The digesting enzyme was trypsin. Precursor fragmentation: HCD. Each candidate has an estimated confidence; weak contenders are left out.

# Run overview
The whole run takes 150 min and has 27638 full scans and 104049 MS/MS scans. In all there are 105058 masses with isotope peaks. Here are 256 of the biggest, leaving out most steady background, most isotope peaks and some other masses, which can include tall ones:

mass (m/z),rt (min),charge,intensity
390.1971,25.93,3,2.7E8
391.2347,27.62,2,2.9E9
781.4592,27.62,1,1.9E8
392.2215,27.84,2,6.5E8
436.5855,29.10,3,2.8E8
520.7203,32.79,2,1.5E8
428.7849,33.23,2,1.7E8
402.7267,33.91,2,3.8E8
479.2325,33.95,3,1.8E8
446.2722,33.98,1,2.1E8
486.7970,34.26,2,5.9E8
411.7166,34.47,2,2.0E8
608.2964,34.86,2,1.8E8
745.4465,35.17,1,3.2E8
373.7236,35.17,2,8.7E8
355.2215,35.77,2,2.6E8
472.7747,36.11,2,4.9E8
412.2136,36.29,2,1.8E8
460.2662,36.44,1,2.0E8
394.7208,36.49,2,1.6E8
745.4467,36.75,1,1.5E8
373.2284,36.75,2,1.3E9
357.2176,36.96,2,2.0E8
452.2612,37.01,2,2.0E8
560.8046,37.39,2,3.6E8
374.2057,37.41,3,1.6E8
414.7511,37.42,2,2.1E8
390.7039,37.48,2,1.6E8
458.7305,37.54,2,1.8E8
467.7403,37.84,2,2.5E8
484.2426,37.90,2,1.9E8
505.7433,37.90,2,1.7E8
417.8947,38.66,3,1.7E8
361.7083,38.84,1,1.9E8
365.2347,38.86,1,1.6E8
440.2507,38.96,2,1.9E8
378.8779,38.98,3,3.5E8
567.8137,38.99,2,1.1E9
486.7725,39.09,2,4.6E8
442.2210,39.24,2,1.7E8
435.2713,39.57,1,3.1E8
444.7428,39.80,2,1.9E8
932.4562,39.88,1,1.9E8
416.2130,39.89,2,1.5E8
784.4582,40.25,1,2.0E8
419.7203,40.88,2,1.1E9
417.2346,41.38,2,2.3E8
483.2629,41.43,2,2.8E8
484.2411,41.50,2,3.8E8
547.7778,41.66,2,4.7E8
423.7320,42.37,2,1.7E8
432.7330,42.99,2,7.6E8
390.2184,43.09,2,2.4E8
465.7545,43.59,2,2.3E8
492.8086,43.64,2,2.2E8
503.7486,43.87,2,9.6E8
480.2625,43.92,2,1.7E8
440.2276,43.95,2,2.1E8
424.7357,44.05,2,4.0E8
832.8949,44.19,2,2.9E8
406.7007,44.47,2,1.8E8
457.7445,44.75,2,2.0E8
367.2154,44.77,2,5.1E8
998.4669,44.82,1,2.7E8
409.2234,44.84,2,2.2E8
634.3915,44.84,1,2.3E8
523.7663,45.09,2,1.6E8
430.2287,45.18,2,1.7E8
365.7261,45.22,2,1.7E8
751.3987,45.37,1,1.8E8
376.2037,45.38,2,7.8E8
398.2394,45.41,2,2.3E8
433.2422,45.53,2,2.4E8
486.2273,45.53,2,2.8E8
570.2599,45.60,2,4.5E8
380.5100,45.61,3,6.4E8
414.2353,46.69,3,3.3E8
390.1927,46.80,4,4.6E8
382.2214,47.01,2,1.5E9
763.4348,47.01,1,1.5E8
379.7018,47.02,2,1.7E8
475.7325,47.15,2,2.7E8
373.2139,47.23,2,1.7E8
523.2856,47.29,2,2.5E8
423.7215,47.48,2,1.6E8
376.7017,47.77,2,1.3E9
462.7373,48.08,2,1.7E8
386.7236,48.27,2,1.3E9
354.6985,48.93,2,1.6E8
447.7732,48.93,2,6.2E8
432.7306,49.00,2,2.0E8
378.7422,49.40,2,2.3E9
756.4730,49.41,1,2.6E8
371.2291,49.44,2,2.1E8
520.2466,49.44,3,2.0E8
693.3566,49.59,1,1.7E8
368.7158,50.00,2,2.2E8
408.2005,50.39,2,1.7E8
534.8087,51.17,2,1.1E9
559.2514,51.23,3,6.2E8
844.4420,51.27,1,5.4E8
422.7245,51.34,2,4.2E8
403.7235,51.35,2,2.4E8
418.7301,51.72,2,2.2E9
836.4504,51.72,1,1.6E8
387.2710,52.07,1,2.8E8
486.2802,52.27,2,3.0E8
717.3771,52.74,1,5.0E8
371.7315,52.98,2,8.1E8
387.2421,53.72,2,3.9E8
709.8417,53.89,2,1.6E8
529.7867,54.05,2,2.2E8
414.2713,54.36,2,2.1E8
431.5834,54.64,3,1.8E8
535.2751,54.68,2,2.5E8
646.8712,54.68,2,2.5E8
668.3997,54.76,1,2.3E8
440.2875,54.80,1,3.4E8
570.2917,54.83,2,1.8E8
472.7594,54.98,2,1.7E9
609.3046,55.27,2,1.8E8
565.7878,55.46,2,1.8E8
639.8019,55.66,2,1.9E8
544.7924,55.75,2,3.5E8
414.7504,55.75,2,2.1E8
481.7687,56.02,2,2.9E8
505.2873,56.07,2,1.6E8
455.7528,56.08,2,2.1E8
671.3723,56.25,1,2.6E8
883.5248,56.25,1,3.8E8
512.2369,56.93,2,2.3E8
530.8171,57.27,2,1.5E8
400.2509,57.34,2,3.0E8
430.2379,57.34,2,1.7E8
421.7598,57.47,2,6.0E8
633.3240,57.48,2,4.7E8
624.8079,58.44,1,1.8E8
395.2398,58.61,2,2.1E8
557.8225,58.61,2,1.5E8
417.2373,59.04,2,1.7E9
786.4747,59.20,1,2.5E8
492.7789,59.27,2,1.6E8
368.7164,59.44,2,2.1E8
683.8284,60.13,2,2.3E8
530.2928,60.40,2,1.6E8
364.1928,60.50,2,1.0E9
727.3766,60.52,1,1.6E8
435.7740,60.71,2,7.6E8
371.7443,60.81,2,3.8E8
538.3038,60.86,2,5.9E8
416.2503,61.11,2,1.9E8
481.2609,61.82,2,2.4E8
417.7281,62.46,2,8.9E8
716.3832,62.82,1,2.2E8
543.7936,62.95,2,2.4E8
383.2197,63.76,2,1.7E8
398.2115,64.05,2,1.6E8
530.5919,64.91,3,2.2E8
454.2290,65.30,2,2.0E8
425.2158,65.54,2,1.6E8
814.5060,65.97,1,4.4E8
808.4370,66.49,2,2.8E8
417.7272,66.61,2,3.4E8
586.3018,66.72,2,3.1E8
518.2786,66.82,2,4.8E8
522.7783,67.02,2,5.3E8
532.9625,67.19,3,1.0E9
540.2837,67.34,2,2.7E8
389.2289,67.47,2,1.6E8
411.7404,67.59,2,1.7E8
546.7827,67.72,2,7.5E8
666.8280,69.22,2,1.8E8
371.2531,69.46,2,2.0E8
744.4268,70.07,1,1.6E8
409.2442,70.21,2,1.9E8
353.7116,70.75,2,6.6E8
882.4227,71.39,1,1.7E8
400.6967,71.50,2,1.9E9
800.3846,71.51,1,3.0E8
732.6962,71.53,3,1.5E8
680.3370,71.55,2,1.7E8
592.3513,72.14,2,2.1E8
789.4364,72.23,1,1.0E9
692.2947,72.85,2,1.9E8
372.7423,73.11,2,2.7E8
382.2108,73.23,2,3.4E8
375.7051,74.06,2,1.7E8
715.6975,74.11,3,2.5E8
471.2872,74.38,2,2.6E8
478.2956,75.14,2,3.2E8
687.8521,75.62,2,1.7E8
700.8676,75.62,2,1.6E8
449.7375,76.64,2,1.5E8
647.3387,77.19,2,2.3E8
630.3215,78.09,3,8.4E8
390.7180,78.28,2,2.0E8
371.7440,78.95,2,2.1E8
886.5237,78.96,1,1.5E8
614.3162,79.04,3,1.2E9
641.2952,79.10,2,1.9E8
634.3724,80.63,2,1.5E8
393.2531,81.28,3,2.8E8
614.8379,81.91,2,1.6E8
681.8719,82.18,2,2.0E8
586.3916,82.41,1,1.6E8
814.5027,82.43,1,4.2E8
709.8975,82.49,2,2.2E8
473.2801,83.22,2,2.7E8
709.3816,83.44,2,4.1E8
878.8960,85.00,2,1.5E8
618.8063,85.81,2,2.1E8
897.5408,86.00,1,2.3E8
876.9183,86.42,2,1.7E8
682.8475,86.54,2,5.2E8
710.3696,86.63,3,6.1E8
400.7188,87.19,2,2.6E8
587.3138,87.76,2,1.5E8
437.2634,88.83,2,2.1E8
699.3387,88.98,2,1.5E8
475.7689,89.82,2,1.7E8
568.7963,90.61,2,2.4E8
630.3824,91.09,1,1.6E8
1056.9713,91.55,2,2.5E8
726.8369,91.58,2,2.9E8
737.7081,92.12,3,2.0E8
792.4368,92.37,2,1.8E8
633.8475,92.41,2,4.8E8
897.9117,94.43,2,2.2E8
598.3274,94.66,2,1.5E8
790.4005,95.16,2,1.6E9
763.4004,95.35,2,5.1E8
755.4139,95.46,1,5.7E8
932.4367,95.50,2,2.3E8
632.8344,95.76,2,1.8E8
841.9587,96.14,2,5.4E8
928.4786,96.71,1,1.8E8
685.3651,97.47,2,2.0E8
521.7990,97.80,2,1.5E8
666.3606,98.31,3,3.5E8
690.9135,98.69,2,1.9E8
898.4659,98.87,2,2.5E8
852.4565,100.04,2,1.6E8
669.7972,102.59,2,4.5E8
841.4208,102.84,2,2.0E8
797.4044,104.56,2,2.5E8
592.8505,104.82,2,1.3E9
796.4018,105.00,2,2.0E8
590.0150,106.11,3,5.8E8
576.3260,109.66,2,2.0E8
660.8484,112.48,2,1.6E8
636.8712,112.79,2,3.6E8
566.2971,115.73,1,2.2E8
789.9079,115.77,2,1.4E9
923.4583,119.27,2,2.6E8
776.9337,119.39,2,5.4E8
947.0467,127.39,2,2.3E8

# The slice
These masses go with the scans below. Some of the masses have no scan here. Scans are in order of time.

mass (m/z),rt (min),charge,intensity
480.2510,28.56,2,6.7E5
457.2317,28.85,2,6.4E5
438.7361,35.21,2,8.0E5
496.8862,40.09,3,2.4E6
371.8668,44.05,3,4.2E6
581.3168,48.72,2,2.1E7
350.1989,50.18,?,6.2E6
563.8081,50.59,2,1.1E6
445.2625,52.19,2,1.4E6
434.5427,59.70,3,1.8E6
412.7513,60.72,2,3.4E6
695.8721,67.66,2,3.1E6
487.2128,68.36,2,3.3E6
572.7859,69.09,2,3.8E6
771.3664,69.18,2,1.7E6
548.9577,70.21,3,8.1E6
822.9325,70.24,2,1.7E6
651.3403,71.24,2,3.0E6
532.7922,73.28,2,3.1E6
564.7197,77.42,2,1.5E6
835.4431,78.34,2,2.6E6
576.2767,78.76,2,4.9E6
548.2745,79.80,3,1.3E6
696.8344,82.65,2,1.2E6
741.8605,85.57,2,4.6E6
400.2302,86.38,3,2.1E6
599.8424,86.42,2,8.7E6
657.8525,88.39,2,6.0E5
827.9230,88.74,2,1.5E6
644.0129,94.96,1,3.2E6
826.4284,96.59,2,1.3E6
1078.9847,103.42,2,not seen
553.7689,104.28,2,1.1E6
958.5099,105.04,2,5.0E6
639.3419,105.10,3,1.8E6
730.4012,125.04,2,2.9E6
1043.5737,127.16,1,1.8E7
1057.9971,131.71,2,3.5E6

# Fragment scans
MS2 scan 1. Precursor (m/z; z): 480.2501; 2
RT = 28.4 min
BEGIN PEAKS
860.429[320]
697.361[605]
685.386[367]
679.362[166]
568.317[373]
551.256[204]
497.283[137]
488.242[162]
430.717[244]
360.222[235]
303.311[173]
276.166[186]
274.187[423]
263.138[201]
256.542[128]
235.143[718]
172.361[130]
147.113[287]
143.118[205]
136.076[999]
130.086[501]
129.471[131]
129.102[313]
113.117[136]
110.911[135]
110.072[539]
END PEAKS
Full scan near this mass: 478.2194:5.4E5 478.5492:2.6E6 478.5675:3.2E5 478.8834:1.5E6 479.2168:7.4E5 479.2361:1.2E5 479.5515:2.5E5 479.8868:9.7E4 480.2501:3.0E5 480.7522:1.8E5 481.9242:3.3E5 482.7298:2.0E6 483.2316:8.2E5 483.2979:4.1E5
Marked peaks: y1 +K = 147.113; y3 +NV = 360.222; y4 +H = 497.283; y5 +A = 568.317; y6 +E = 697.361; y7 +Y = 860.429; y7²⁺ = 430.717; b2 +VY = 263.138; y1-H2O = 129.102; y1-NH3 = 130.086; y6-H2O = 679.362; a2 = 235.143; imm H = 110.072; imm Y = 136.076
Match: VYEAHNVK, probability 0.99

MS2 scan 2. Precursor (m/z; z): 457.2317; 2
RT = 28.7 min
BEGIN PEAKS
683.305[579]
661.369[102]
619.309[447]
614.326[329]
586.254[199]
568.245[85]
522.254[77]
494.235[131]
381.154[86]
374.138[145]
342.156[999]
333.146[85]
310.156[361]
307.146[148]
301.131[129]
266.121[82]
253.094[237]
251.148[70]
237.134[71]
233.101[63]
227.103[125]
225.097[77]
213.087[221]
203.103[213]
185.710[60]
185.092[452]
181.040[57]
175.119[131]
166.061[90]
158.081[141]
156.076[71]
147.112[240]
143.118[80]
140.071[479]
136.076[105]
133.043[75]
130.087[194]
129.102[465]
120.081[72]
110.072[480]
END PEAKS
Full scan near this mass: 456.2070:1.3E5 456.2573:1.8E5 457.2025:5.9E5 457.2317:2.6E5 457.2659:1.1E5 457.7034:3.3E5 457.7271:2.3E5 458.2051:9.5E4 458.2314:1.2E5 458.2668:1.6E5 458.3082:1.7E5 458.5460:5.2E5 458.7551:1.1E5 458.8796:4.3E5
Marked peaks: y1 +K = 147.112; y2 +C(cam) = 307.146; y5 +QIL = 661.369; b2 +DH = 253.094; b3 +Q = 381.154; b4 +I = 494.235; y1-H2O = 129.102; y1-NH3 = 130.087; a2 = 225.097; imm H = 110.072; imm C(cam) = 133.043
Match: DHQILC(cam)K, probability 0.95

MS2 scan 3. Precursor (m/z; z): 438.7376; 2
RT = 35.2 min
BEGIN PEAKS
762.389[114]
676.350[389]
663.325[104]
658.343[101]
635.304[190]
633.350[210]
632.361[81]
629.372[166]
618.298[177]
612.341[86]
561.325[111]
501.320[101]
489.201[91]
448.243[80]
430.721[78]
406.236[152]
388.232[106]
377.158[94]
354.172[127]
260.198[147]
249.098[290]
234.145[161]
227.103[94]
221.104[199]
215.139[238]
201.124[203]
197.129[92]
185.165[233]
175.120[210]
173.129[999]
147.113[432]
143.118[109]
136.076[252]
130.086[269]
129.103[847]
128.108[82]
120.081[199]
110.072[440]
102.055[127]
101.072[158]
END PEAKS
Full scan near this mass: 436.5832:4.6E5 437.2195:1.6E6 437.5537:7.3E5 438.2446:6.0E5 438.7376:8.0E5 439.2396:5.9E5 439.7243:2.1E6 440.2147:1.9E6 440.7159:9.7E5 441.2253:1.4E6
Marked peaks: y1 +K = 147.113; y2 +L = 260.198; y6 = 676.350; b2 +TV = 201.124; y1-H2O = 129.103; y1-NH3 = 130.086; y6-H2O = 658.343; a2 = 173.129; imm E = 102.055
Match: TVEEASLK, probability 0.50

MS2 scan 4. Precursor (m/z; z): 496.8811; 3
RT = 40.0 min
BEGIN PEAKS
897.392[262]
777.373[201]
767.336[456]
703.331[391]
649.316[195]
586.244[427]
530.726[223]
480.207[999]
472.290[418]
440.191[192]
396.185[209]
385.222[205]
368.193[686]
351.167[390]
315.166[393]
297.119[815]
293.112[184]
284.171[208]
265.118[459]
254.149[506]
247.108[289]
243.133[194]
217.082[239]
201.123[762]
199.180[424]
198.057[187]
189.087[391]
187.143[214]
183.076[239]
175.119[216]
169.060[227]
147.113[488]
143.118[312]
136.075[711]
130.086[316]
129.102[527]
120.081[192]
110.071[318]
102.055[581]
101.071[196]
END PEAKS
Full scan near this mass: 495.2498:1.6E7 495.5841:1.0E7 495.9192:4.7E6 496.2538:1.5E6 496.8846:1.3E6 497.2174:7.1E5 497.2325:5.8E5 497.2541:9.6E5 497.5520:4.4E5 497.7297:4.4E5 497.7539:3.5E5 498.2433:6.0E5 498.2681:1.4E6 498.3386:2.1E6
Marked peaks: y1 +K = 147.113; y2 +H = 284.171; y3 +T = 385.222; y7 = 897.392; y8²⁺ +Y = 530.726; y1-H2O = 129.102; y1-NH3 = 130.086; y3-NH3 = 368.193; y7-H2O²⁺ = 440.191; y9-H2O²⁺ = 586.244; b2-H2O = 169.060; a1 = 102.055; imm H = 110.071; imm Y = 136.075
Match: EGIEYEDMHTHK, probability 0.90

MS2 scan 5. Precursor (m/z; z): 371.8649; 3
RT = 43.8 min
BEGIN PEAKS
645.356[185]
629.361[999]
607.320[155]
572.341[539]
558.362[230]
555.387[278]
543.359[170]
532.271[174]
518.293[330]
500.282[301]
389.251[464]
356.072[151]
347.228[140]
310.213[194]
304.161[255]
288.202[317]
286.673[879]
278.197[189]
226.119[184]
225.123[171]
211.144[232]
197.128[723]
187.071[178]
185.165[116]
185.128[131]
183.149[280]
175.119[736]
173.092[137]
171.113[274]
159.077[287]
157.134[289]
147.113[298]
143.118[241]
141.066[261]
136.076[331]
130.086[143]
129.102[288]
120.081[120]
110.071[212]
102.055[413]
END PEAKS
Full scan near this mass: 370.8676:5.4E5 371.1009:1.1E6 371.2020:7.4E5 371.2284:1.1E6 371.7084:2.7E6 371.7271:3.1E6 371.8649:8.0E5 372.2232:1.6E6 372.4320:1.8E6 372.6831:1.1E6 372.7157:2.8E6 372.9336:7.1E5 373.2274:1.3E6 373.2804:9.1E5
Marked peaks: y1 +R = 175.119; y5 = 607.320; y5²⁺ = 304.161; b2 +IA = 185.128; a2 = 157.134; imm H = 110.071; imm F = 120.081
Match: IAANHDVFAR, probability 0.90

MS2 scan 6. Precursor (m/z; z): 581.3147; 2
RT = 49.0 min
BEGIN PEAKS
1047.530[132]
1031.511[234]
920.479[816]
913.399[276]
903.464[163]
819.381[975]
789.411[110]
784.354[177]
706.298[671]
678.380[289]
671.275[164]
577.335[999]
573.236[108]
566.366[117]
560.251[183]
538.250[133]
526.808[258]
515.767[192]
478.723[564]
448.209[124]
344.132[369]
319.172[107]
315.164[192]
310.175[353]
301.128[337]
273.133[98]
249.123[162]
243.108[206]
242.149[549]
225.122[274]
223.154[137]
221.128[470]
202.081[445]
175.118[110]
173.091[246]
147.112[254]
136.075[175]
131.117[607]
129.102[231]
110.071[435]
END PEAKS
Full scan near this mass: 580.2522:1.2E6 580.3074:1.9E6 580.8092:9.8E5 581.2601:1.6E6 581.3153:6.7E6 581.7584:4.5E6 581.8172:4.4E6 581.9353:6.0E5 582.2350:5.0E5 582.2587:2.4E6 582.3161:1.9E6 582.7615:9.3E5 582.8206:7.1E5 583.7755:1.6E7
Marked peaks: y1 +K = 147.112; y2 +Y = 310.175; y5 +PGI = 577.335; y6 +T = 678.380; y8 +NQ = 920.479; b2 +LQ = 242.149; y1-H2O = 129.102; y7-NH3 = 789.411; y9-NH3 = 1031.511; y9-H2O²⁺ = 515.767; b2-NH3 = 225.122; imm Y = 136.075
Match: LQNQTPGIYK, probability 0.99

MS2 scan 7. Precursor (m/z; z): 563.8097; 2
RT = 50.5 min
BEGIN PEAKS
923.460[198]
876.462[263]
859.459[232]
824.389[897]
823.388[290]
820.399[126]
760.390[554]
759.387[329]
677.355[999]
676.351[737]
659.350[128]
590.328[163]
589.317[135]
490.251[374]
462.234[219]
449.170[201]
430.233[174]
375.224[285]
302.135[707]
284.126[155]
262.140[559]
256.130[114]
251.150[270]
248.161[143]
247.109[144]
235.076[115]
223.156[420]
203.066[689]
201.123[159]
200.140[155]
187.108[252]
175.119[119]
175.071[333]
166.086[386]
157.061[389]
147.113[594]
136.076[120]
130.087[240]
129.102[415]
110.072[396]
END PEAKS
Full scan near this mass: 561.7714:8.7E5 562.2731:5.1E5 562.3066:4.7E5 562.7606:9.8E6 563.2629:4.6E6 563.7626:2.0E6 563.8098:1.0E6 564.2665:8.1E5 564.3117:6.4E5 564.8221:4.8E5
Marked peaks: y1 +K = 147.113; y2 +T = 248.161; y6 = 676.351; y8 +IS = 876.462; b2 +HI = 251.150; y1-H2O = 129.102; y1-NH3 = 130.087; a2 = 223.156; imm H = 110.072
Match: HIISEDALTK, probability 0.90
Further peaks fit a co-eluting peptide: SDVM(ox)SVDIDK, 2+, precursor 562.76. Ions: b2 = 203.066; y2 = 262.140; b3 = 302.135; y3 = 375.224; b4 = 449.170; y4 = 490.251; y5 = 589.317; y7 = 823.388

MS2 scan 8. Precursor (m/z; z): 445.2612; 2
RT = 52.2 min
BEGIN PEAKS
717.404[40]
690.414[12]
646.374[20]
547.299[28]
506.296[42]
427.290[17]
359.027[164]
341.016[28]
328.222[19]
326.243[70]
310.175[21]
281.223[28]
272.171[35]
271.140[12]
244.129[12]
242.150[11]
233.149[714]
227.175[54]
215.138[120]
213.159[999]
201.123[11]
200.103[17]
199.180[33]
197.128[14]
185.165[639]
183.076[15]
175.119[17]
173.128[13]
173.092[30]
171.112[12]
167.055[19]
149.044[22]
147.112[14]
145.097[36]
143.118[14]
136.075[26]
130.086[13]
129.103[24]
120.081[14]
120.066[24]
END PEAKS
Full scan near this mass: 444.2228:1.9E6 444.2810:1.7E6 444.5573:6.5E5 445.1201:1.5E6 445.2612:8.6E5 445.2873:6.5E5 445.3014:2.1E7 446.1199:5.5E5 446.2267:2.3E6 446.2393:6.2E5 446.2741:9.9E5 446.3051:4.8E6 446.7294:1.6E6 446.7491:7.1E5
Marked peaks: y1 +K = 147.112; y2 +Y = 310.175; y4 +PV = 506.296; y6 +AI = 690.414; b2 +AQ = 200.103; b3 +A = 271.140; y1-H2O = 129.103; y1-NH3 = 130.086; b2-NH3 = 183.076; imm Y = 136.075
Match: AQAIPVYK, probability 0.75; or AQAEKSKK, probability 0.15
Different peptides fit this precursor.

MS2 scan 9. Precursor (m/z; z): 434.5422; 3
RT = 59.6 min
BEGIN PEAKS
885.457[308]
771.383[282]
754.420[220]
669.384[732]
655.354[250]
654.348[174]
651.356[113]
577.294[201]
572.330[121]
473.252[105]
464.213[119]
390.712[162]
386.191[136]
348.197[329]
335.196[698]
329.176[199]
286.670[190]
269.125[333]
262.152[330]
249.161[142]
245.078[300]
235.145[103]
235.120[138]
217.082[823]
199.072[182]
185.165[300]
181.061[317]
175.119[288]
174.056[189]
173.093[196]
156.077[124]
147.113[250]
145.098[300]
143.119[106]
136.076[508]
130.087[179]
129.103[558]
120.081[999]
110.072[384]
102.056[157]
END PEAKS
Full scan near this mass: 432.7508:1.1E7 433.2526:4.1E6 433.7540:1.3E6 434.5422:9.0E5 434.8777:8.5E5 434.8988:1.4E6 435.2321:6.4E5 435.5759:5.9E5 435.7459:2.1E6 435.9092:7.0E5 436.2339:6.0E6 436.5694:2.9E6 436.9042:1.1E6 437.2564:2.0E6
Marked peaks: y1 +R = 175.119; y4 +HFL = 572.330; y4²⁺ = 286.670; y5 +P = 669.384; y5²⁺ = 335.196; y7 +SE = 885.457; b2 +DE = 245.078; y6-H2O²⁺ = 390.712; a2 = 217.082; int(TA-CO) = 145.098; int(TA) = 173.093; int(PH) = 235.120; imm E = 102.056; imm H = 110.072; imm F = 120.081
Match: DETASEPHFLR, probability 0.99

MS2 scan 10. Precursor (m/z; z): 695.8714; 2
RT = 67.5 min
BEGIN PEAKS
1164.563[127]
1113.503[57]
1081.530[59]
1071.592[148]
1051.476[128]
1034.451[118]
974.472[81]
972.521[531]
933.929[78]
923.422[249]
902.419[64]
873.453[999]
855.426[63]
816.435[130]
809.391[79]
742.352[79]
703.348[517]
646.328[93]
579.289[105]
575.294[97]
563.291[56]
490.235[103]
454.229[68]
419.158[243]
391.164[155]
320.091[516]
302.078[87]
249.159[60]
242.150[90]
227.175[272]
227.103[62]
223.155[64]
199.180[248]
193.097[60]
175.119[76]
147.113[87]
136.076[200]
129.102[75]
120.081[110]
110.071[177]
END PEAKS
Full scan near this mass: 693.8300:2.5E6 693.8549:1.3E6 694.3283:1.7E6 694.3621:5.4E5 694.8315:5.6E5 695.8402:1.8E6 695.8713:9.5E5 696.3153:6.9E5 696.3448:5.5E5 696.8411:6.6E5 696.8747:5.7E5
Marked peaks: y1 +K = 147.113; y8 = 923.422; y9 +Q = 1051.476; y10 +L = 1164.563; b2 +LL = 227.175; y1-H2O = 129.102; y9-NH3 = 1034.451; a2 = 199.180; imm Y = 136.076
Match: LLLQNDYQNAAK, probability 0.90

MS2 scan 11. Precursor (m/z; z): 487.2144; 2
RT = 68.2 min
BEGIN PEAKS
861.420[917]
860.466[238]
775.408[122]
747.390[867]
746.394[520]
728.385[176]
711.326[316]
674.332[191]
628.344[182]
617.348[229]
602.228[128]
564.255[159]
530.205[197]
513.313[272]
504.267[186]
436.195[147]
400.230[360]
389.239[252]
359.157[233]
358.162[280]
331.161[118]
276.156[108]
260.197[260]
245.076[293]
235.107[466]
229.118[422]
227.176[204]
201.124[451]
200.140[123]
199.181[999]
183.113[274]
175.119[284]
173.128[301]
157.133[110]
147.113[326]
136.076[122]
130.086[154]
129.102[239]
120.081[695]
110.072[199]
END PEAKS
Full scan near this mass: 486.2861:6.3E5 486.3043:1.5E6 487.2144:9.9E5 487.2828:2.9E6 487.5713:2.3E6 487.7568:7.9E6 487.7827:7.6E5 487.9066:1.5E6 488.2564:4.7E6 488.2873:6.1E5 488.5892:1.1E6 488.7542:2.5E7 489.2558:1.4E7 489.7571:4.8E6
Marked peaks: y1 +R = 175.119; y3 +TC(cam) = 436.195; y4 +Q = 564.255; y5 +F = 711.326; a2 = 235.107; imm F = 120.081
Match: DFFQTC(cam)R, probability 0.95

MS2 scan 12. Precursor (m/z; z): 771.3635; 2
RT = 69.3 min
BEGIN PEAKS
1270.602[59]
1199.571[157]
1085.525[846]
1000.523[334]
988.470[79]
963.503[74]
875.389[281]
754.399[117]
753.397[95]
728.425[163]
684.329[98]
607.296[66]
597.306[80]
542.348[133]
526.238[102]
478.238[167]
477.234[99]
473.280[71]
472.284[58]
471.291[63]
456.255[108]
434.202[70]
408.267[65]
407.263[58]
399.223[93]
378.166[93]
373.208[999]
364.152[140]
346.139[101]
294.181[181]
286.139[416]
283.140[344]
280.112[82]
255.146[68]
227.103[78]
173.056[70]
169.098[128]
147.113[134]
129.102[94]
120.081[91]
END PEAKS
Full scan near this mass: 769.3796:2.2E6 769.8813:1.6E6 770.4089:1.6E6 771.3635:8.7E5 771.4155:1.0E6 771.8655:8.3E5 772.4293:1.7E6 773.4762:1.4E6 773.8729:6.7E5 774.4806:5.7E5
Marked peaks: y7 = 875.389; y9 +PI = 1085.525; y10 +N = 1199.571; y11 +A = 1270.602; y12²⁺ +P = 684.329; b10 = 988.470; int(PAN) = 283.140
Match: SSPANPIGTYEYSR, probability 0.90

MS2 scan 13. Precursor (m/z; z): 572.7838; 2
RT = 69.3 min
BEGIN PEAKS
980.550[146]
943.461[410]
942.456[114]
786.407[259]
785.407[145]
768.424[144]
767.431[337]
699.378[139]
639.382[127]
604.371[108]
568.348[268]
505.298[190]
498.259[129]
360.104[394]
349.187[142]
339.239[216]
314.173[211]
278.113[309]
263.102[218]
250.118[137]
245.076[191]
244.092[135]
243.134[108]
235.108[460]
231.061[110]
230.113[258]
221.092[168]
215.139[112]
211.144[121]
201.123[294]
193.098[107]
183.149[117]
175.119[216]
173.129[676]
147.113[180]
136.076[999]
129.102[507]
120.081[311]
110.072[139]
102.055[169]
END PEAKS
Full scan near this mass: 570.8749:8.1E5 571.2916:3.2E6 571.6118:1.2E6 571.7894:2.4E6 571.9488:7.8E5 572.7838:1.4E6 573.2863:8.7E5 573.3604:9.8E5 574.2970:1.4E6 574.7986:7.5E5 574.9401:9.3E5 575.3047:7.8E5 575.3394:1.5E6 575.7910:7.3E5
Marked peaks: y2 +PN = 230.113; y5 +PLK = 568.348; y6 +A = 639.382; y7 +Q = 767.431; b2 +DF = 263.102; a2 = 235.108; int(PLK) = 339.239; imm F = 120.081
Match: DFDQAPLKPN, probability 0.99

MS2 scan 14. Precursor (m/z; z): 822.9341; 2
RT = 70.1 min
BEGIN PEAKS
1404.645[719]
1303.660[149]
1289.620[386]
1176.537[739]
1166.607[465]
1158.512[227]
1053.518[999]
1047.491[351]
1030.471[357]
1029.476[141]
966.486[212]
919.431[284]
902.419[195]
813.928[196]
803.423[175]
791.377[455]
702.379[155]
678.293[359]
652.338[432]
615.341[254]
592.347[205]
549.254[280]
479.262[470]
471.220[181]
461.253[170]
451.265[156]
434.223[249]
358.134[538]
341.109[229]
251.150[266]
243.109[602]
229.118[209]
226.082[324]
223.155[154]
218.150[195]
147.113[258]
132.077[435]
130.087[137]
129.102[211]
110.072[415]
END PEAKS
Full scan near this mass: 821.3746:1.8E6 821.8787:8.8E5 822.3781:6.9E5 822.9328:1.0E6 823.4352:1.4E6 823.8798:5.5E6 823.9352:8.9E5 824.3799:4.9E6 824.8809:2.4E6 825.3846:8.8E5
Marked peaks: y1 +K = 147.113; y6 = 615.341; y7 +S = 702.379; y8 +T = 803.423; y9 +Y = 966.486; y10 +S = 1053.518; y11 +L = 1166.607; y12 +H = 1303.660; y12²⁺ = 652.338; b2 +EV = 229.118; b4 +IH = 479.262; b5 +L = 592.347; y1-H2O = 129.102; y1-NH3 = 130.087; b4-H2O = 461.253; a4 = 451.265; precursor-H2O²⁺ = 813.928; imm H = 110.072
Match: EVIHLSYTSPNSGIK, probability 0.99

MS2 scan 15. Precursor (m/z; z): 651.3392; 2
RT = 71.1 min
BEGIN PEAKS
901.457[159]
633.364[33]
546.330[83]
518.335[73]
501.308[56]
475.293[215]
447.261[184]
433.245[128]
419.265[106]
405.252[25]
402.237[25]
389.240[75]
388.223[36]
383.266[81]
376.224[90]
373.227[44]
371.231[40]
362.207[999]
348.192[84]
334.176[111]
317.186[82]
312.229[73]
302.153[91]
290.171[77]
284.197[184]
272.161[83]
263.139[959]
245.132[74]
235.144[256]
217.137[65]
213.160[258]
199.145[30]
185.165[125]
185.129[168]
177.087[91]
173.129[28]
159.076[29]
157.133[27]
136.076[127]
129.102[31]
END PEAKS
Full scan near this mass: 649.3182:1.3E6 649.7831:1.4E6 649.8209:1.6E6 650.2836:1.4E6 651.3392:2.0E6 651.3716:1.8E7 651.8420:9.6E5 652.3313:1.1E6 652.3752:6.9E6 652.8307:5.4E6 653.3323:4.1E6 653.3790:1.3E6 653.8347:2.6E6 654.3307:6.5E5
Marked peaks: y8 = 901.457; b2 +ML = 245.132; b3 +G = 302.153; y1-H2O = 129.102; a2 = 217.137
Match: MLGVPAQVAQC(cam)K, probability 0.55

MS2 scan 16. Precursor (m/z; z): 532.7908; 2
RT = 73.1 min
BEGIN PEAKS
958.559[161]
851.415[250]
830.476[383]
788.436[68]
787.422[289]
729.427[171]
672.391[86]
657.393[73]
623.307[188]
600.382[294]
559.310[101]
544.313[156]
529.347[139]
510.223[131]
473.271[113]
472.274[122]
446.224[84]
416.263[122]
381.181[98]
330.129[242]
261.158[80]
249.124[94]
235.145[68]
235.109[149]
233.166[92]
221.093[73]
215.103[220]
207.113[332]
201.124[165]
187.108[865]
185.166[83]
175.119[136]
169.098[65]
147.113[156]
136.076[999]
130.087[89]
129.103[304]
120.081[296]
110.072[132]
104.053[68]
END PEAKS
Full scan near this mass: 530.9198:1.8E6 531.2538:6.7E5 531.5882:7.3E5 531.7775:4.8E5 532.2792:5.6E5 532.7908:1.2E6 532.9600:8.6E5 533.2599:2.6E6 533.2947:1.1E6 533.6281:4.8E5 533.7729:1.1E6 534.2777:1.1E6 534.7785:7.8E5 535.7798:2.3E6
Marked peaks: y1 +R = 175.119; y4 +AGL = 416.263; y5 +L = 529.347; y6 +A = 600.382; y7 +E = 729.427; y8 +T = 830.476; b2 +AY = 235.109; a2 = 207.113; imm Y = 136.076
Match: AYTEALAGLR, probability 0.99
Further peaks fit a co-eluting peptide: DVDLIESM(ox)K, 2+, precursor 533.26. Ions: y1 = 147.113; b2 = 215.103; b3 = 330.129; y3 = 381.181; y4 = 510.223; y5 = 623.307; y7 = 851.415

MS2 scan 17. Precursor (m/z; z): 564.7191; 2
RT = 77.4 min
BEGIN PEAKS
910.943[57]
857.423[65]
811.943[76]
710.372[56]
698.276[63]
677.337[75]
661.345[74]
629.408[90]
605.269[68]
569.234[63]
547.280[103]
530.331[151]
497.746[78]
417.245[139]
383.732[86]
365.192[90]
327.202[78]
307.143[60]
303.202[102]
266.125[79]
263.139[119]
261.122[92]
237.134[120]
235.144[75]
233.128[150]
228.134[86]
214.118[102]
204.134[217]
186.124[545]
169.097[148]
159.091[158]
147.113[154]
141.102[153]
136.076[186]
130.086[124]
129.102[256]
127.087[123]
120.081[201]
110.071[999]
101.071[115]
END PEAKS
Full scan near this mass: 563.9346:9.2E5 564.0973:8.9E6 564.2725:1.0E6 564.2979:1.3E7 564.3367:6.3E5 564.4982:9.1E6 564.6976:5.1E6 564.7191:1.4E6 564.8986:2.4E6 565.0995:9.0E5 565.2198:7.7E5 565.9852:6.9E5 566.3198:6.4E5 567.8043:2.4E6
Marked peaks: y1 +K = 147.113; y2 +C(cam) = 307.143; y4 +DF = 569.234; y5 +E = 698.276; y1-H2O = 129.102; y1-NH3 = 130.086; imm F = 120.081; imm W = 159.091
Match: EDWEDFC(cam)K, probability 0.90

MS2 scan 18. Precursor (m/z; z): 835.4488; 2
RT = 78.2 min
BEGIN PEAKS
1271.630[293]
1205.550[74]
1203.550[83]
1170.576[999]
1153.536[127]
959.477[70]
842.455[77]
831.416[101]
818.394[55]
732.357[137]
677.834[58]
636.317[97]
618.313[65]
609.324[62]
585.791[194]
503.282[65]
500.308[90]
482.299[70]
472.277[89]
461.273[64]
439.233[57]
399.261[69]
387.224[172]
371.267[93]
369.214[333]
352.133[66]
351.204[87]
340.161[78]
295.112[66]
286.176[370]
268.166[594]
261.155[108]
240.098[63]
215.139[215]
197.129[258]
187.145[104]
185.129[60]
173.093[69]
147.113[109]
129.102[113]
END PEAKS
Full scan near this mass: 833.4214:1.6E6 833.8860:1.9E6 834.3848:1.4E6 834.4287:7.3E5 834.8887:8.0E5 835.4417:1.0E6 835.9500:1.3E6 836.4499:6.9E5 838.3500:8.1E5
Marked peaks: y1 +K = 147.113; y2 +N = 261.155; y4 +EL = 503.282; y5 +D = 618.313; y6 +N = 732.357; y7 +V = 831.416; y8 +Q = 959.477; y10 +PN = 1170.576; y10²⁺ = 585.791; y11 +T = 1271.630; y11²⁺ = 636.317; b2 +IT = 215.139; b3 +A = 286.176; b4 +L = 399.261; b5 +T = 500.308; y1-H2O = 129.102; b2-H2O = 197.129; b3-H2O = 268.166; b5-H2O = 482.299; a2 = 187.145; a4 = 371.267; int(TA) = 173.093; int(AL) = 185.129; int(PNQ) = 340.161; int(TALT) = 387.224; int(PNQV) = 439.233
Match: ITALTPNQVNDELNK, probability 0.90

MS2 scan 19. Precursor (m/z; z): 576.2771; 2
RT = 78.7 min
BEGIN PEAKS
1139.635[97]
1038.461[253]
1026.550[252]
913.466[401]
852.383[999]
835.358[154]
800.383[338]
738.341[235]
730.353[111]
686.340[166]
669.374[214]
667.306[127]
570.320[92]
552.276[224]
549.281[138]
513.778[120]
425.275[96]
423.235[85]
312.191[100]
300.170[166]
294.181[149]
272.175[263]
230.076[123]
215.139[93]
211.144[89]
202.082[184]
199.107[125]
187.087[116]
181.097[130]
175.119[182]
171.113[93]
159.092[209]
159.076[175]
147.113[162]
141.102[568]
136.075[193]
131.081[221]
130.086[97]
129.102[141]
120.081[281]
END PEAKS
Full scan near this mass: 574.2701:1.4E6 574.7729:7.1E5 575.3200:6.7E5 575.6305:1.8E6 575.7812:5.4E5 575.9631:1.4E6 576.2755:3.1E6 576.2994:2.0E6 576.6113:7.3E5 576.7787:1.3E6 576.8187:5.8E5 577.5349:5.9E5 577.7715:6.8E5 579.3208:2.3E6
Marked peaks: y1 +R = 175.119; y3 +FT = 423.235; y4 +E = 552.276; y5 +D = 667.306; y6 +A = 738.341; y7 +N = 852.383; y8 +W = 1038.461; b2 +IW = 300.170; y7-NH3 = 835.358; a2 = 272.175; imm F = 120.081; imm W = 159.092
Match: IWNADEFTR, probability 0.99

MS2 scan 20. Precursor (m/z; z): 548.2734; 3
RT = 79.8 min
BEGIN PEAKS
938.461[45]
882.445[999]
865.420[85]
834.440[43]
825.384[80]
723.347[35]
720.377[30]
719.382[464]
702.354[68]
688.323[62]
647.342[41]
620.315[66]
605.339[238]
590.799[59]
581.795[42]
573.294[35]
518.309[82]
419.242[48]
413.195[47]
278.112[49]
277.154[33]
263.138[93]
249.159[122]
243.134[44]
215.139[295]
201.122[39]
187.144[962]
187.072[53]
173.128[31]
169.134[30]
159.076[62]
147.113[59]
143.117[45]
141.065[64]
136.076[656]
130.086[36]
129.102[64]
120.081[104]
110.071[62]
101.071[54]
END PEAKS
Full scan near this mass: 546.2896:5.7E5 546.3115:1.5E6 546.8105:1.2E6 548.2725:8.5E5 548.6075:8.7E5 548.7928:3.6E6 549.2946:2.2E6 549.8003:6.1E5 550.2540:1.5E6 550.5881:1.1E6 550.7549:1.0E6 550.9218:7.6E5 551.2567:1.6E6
Marked peaks: y1 +K = 147.113; y6 = 573.294; y7 +D = 688.323; y8 +H = 825.384; y8²⁺ = 413.195; y9 +L = 938.461; y11²⁺ +EL = 590.799; y12²⁺ +I = 647.342; b2 +AD = 187.072; y1-H2O = 129.102; y1-NH3 = 130.086; y2-NH3 = 201.122; y11-H2O²⁺ = 581.795; a2 = 159.076; imm H = 110.071; imm Y = 136.076
Match: ADYIELLHDNPSGAK, probability 0.99

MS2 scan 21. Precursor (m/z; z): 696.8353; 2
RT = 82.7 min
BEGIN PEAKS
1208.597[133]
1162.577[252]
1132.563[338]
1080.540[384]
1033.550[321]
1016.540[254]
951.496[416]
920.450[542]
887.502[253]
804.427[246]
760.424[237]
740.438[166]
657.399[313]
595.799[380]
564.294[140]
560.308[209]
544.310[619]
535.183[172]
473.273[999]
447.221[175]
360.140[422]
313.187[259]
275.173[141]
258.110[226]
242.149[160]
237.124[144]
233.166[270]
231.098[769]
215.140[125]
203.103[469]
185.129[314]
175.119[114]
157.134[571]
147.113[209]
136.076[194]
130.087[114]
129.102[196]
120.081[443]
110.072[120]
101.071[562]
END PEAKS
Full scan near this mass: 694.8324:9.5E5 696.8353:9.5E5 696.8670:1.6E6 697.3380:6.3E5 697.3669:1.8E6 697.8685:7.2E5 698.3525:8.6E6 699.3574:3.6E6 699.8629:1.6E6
Marked peaks: y1 +K = 147.113; y4 +QGD = 447.221; y5 +L = 560.308; y7 +SI = 760.424; y8 +C(cam) = 920.450; y9 +I = 1033.550; y10 +E = 1162.577; b2 +TE = 231.098; b3 +E = 360.140; y1-H2O = 129.102; y1-NH3 = 130.087; a2 = 203.103; imm Q = 101.071
Match: TEEIC(cam)SILQGDK, probability 0.99

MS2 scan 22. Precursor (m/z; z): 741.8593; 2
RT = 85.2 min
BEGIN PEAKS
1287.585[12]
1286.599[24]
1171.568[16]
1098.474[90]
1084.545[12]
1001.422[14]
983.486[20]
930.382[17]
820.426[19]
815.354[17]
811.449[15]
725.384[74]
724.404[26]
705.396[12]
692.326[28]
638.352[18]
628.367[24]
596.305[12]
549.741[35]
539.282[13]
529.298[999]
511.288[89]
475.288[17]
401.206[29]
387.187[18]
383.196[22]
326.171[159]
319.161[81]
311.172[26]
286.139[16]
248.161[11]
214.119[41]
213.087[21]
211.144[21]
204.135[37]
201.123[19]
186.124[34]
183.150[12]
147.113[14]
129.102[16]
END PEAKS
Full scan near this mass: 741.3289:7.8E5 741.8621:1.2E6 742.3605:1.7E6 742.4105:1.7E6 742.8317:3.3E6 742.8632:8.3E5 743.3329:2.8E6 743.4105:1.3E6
Marked peaks: y1 +K = 147.113; y2 +T = 248.161; y5 +GGL = 475.288; y7 +MV = 705.396; y8 +D = 820.426; y9 +Y = 983.486; y10 +T = 1084.545; y11 +S = 1171.568; y12 +D = 1286.599; y13²⁺ +P = 692.326; y1-H2O = 129.102
Match: VPDSTYDMVGGLTK, probability 0.90

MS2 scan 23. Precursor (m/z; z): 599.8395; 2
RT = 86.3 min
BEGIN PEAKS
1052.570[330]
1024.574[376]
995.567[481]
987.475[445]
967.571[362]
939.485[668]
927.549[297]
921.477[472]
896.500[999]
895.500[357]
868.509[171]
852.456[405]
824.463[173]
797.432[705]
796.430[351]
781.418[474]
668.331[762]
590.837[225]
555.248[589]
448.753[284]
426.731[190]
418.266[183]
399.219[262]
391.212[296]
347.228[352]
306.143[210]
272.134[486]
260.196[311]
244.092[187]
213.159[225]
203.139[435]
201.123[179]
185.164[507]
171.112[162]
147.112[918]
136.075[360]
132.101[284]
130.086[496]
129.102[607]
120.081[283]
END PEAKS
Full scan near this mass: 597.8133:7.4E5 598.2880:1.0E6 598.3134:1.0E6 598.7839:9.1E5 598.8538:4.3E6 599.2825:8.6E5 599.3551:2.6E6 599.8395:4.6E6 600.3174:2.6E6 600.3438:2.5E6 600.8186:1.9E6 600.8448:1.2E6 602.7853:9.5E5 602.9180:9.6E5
Marked peaks: y1 +K = 147.112; y2 +L = 260.196; y3 +S = 347.228; y4 +A = 418.266; y9 = 927.549; b2 +RD = 272.134; b5 +PAD = 555.248; b6 +L = 668.331; b7 +L = 781.418; b7²⁺ = 391.212; b8 +A = 852.456; b8²⁺ = 426.731; b9 +S = 939.485; b10 +L = 1052.570; y1-H2O = 129.102; y1-NH3 = 130.086; b9-H2O = 921.477; a8 = 824.463; a10 = 1024.574; precursor-H2O²⁺ = 590.837; int(SL) = 201.123
Match: RDPADLLASLK, probability 0.90

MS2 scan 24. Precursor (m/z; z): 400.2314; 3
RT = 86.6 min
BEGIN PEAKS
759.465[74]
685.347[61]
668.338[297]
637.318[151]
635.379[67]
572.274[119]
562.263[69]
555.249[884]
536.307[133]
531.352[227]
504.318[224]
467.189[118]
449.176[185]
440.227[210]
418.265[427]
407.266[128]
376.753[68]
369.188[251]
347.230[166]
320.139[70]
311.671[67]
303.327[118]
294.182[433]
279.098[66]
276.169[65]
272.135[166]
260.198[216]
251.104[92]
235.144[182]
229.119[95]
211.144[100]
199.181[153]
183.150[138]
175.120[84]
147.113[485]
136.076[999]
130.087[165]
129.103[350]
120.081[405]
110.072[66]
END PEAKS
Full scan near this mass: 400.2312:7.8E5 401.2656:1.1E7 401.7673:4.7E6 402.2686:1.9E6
The same neutral mass as scan 23, at another charge and at about the same time. Shared peaks include scan 23's b2, b5, b6, y1, y2, y3 and y4.
Marked peaks: y1 +K = 147.113; y2 +L = 260.198; y3 +S = 347.230; y4 +A = 418.265; y5 +L = 531.352; y7 +DL = 759.465; b2 +RD = 272.135; b3 +P = 369.188; b4 +A = 440.227; b5 +D = 555.249; b6 +L = 668.338; y1-H2O = 129.103; y1-NH3 = 130.087; int(DL) = 229.119
Match: RDPADLLASLK, probability 0.99

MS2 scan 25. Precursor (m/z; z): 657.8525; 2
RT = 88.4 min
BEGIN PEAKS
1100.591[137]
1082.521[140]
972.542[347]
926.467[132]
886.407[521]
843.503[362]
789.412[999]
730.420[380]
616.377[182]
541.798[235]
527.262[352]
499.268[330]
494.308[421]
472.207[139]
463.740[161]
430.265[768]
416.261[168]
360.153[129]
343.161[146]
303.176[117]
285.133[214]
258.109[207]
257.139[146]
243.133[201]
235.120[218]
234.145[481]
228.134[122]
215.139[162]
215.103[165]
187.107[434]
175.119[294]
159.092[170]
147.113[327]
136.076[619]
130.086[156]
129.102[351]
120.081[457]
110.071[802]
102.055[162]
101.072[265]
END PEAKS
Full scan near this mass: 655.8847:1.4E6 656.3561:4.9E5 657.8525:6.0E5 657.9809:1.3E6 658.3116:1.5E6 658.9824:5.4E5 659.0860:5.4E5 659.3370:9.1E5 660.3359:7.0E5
Marked peaks: y1 +R = 175.119; y2 +Q = 303.176; y3 +I = 416.261; y5 +SI = 616.377; y6 +N = 730.420; y7 +L = 843.503; y8 +E = 972.542; b2 +DV = 215.103; b3 +Q = 343.161; b4 +E = 472.207; y9-H2O²⁺ = 541.798; a2 = 187.107; imm Q = 101.072; imm E = 102.055
Match: DVQELNSIIQR, probability 0.99

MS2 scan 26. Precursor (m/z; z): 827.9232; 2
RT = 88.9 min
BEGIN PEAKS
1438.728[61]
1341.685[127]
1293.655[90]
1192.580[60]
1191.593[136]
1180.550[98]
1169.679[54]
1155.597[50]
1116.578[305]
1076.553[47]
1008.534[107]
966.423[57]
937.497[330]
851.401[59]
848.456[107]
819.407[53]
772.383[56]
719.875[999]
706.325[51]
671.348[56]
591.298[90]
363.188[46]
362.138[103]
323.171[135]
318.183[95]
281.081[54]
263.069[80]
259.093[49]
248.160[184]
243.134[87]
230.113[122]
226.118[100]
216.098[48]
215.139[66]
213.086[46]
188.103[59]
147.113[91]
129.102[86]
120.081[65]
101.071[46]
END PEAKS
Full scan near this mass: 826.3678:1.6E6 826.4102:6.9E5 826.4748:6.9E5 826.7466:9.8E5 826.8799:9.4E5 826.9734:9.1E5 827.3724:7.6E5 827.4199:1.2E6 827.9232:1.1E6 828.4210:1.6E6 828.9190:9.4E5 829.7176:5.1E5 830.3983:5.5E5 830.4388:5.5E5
Marked peaks: y1 +K = 147.113; y2 +T = 248.160; y3 +D = 363.188; y5 +ID = 591.298; y6 +D = 706.325; y7 +L = 819.407; y10 +PSL = 1116.578; y12 +PQ = 1341.685; y12²⁺ = 671.348; y13²⁺ +P = 719.875; b2 +NT = 216.098; y1-H2O = 129.102; a2 = 188.103; int(PQ) = 226.118; int(PPQ) = 323.171; imm Q = 101.071
Match: NTPPQPSLLDIDDTK picked at isotope +1, probability 0.99

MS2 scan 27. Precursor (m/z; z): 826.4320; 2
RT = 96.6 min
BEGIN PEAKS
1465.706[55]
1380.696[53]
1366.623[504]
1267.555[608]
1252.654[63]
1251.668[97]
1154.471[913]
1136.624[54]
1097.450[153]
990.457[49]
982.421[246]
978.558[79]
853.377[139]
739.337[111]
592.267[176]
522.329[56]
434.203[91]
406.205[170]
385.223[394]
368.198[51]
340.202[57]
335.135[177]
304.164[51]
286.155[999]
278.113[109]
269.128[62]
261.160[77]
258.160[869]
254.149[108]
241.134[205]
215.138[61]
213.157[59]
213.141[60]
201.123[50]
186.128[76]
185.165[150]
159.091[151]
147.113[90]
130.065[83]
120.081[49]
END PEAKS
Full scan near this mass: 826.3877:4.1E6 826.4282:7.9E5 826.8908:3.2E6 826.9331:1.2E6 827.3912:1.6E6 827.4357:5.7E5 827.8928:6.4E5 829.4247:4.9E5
Marked peaks: y1 +K = 147.113; y4 +YLV = 522.329; y8 = 978.558; y10 +GT = 1136.624; y11 +D = 1251.668; y12 +E = 1380.696; b3-H2O = 254.149
Match: ASLEDGTSQLQYLVK, probability 0.90

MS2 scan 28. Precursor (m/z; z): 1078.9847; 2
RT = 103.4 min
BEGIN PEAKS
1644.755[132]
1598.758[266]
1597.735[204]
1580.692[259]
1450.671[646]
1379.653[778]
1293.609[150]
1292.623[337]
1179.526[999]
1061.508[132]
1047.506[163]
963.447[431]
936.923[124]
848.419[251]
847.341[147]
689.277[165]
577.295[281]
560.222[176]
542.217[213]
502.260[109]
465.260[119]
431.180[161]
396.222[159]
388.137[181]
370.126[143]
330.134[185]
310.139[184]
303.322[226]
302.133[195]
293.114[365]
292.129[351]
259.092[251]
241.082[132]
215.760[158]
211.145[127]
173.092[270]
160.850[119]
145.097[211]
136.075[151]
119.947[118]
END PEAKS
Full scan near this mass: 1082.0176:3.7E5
Marked peaks: y2 +QY = 310.139; y5 +PGL = 577.295; y7 +RD = 848.419; y8 +D = 963.447; y10 +TD = 1179.526; y11 +I = 1292.623; y12 +S = 1379.653; y13 +A = 1450.671; y14 +F = 1597.735; b2 +TA = 173.092; b3 +E = 302.133; b4 +E = 431.180; b5 +E = 560.222; b14 = 1580.692; y2-H2O = 292.129; y2-NH3 = 293.114; b5-H2O = 542.217; b6-H2O = 689.277; b8-H2O = 847.341; a2 = 145.097; int(EE-H2O) = 241.082; int(EE) = 259.092; int(EEE-H2O) = 370.126; int(EEE) = 388.137; int(PGLQ) = 396.222; imm Y = 136.075
Match: TAEEEFASITDDRDPGLQY, probability 0.99

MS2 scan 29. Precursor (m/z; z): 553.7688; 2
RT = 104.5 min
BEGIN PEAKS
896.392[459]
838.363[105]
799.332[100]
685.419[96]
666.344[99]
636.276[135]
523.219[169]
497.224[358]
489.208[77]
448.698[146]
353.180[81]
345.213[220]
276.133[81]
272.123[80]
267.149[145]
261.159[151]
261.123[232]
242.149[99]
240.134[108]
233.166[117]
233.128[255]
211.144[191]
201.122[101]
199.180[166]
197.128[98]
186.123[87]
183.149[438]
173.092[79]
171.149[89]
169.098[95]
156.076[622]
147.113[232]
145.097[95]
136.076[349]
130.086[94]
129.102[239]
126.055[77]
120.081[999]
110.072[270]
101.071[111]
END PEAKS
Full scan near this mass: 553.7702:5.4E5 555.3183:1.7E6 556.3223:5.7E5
Marked peaks: y1 +H = 156.076; y4 +DFA = 489.208; y5 +F = 636.276; y6 +Y = 799.332; y7 +P = 896.392; y7²⁺ = 448.698; y8²⁺ +P = 497.224; b2 +LP = 211.144; a2 = 183.149; int(PY-CO) = 233.128; int(PY) = 261.123; int(PYFD) = 523.219; imm H = 110.072; imm F = 120.081; imm Y = 136.076
Match: LPPYFDFAH, probability 0.99

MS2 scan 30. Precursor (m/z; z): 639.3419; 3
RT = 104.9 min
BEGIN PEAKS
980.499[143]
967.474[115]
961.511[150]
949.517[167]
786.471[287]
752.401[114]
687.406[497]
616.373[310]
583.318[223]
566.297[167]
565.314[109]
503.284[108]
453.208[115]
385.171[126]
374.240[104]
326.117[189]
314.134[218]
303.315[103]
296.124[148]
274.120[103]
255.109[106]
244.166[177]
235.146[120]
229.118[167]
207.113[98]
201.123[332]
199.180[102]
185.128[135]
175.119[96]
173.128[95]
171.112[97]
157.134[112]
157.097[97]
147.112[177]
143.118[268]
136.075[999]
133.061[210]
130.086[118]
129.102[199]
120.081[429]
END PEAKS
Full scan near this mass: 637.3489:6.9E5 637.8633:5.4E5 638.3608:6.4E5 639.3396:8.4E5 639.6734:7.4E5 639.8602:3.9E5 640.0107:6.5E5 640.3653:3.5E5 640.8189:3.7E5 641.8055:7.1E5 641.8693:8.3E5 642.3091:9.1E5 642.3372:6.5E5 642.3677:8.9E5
Marked peaks: y1 +K = 147.112; y3 +QV = 374.240; y4 +E = 503.284; y5 +I = 616.373; y6 +A = 687.406; y7 +V = 786.471; y8 +Y = 949.517; y14²⁺ = 752.401; b6 = 583.318; b10 = 967.474; y1-H2O = 129.102; y1-NH3 = 130.086; b5-NH3 = 453.208; b6-H2O = 565.314; b6-NH3 = 566.297; int(GL-CO) = 143.118; int(GV) = 157.097; int(AI-CO) = 157.134; int(GL) = 171.112; int(AI) = 185.128; int(PTD-H2O) = 296.124; int(PTD) = 314.134; int(PTDA) = 385.171; imm Y = 136.075
Match: QQGVGLPTDAYVAIEQVK, probability 0.99

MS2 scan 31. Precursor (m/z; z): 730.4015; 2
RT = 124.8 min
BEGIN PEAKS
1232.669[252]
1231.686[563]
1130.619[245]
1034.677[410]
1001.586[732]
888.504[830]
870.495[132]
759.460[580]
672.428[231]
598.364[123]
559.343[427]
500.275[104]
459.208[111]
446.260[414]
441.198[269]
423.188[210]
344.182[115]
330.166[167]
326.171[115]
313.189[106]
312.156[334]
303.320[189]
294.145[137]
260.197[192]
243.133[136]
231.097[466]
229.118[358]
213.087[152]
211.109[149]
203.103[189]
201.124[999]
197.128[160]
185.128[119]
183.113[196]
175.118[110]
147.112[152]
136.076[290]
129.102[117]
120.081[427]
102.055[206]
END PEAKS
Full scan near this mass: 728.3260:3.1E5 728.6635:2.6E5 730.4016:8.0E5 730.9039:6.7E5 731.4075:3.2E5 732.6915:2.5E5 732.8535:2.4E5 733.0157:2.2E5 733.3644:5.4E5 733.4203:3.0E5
Marked peaks: y1 +K = 147.112; y2 +L = 260.197; y4 +GE = 446.260; y5 +L = 559.343; y6 +I = 672.428; y7 +S = 759.460; y8 +E = 888.504; y9 +L = 1001.586; y10 +E = 1130.619; y11 +T = 1231.686; b2 +EV = 229.118; b3 +T = 330.166; b4 +E = 459.208; y1-H2O = 129.102; y8-H2O = 870.495; b2-H2O = 211.109; b3-H2O = 312.156; b4-H2O = 441.198; a1 = 102.055; a2 = 201.124; int(TE-CO) = 203.103; int(TE-H2O) = 213.087; int(TE) = 231.097; int(EL) = 243.133; int(TEL-H2O) = 326.171; int(TEL) = 344.182
Match: EVTELESILGELK, probability 0.99

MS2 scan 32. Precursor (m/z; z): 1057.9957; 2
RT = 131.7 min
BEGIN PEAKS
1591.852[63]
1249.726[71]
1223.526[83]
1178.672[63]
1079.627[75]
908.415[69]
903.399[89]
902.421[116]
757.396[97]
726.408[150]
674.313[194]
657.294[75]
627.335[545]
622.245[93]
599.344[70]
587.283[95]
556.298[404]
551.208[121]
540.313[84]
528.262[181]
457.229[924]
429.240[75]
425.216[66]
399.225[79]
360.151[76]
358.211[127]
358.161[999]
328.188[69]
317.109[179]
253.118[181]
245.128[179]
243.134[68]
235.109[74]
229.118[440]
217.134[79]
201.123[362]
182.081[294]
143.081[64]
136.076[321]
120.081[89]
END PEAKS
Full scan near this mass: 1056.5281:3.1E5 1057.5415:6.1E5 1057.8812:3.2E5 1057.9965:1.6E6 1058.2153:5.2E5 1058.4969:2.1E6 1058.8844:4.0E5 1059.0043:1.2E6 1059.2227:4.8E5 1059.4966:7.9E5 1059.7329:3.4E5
Marked peaks: y1 +Y = 182.081; y2 +A = 253.118; b2 +DI = 229.118; b3 +E = 358.161; b4 +V = 457.229; b5 +V = 556.298; b6 +A = 627.335; b7 +V = 726.408; y2-H2O = 235.109; a2 = 201.123; a6 = 599.344; int(AA) = 143.081; int(PF-CO) = 217.134; int(IE) = 243.134; int(PF) = 245.128; int(SND) = 317.109; int(EVV) = 328.188; int(PFI) = 358.211; int(EVVA) = 399.225; int(PFISND) = 674.313; imm F = 120.081; imm Y = 136.076
Match: DIEVVAVNDPFISNDYAAY, probability 0.90

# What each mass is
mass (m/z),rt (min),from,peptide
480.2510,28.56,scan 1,VYEAHNVK
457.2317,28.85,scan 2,DHQILC(cam)K
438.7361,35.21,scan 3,TVEEASLK (only a guess)
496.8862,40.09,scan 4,EGIEYEDMHTHK
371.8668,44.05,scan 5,IAANHDVFAR
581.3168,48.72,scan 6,LQNQTPGIYK
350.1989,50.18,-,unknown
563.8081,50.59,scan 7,HIISEDALTK
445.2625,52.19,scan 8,AQAIPVYK (uncertain)
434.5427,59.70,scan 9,DETASEPHFLR
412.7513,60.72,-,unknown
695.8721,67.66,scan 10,LLLQNDYQNAAK
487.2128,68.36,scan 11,DFFQTC(cam)R
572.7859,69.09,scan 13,DFDQAPLKPN
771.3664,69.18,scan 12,SSPANPIGTYEYSR
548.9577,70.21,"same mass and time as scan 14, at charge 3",EVIHLSYTSPNSGIK
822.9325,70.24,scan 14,EVIHLSYTSPNSGIK
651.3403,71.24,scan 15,MLGVPAQVAQC(cam)K (uncertain)
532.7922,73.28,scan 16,AYTEALAGLR
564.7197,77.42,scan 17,EDWEDFC(cam)K
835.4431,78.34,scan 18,ITALTPNQVNDELNK
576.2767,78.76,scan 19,IWNADEFTR
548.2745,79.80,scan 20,ADYIELLHDNPSGAK
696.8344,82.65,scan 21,TEEIC(cam)SILQGDK
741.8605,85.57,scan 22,VPDSTYDMVGGLTK
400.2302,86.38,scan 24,RDPADLLASLK
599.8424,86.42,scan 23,RDPADLLASLK
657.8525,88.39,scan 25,DVQELNSIIQR
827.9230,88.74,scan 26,NTPPQPSLLDIDDTK picked at isotope +1
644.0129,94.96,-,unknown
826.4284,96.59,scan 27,ASLEDGTSQLQYLVK
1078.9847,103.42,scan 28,TAEEEFASITDDRDPGLQY
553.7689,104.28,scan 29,LPPYFDFAH
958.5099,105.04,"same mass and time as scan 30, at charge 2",QQGVGLPTDAYVAIEQVK
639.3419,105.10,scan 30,QQGVGLPTDAYVAIEQVK
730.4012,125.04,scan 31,EVTELESILGELK
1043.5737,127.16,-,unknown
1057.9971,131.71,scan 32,DIEVVAVNDPFISNDYAAY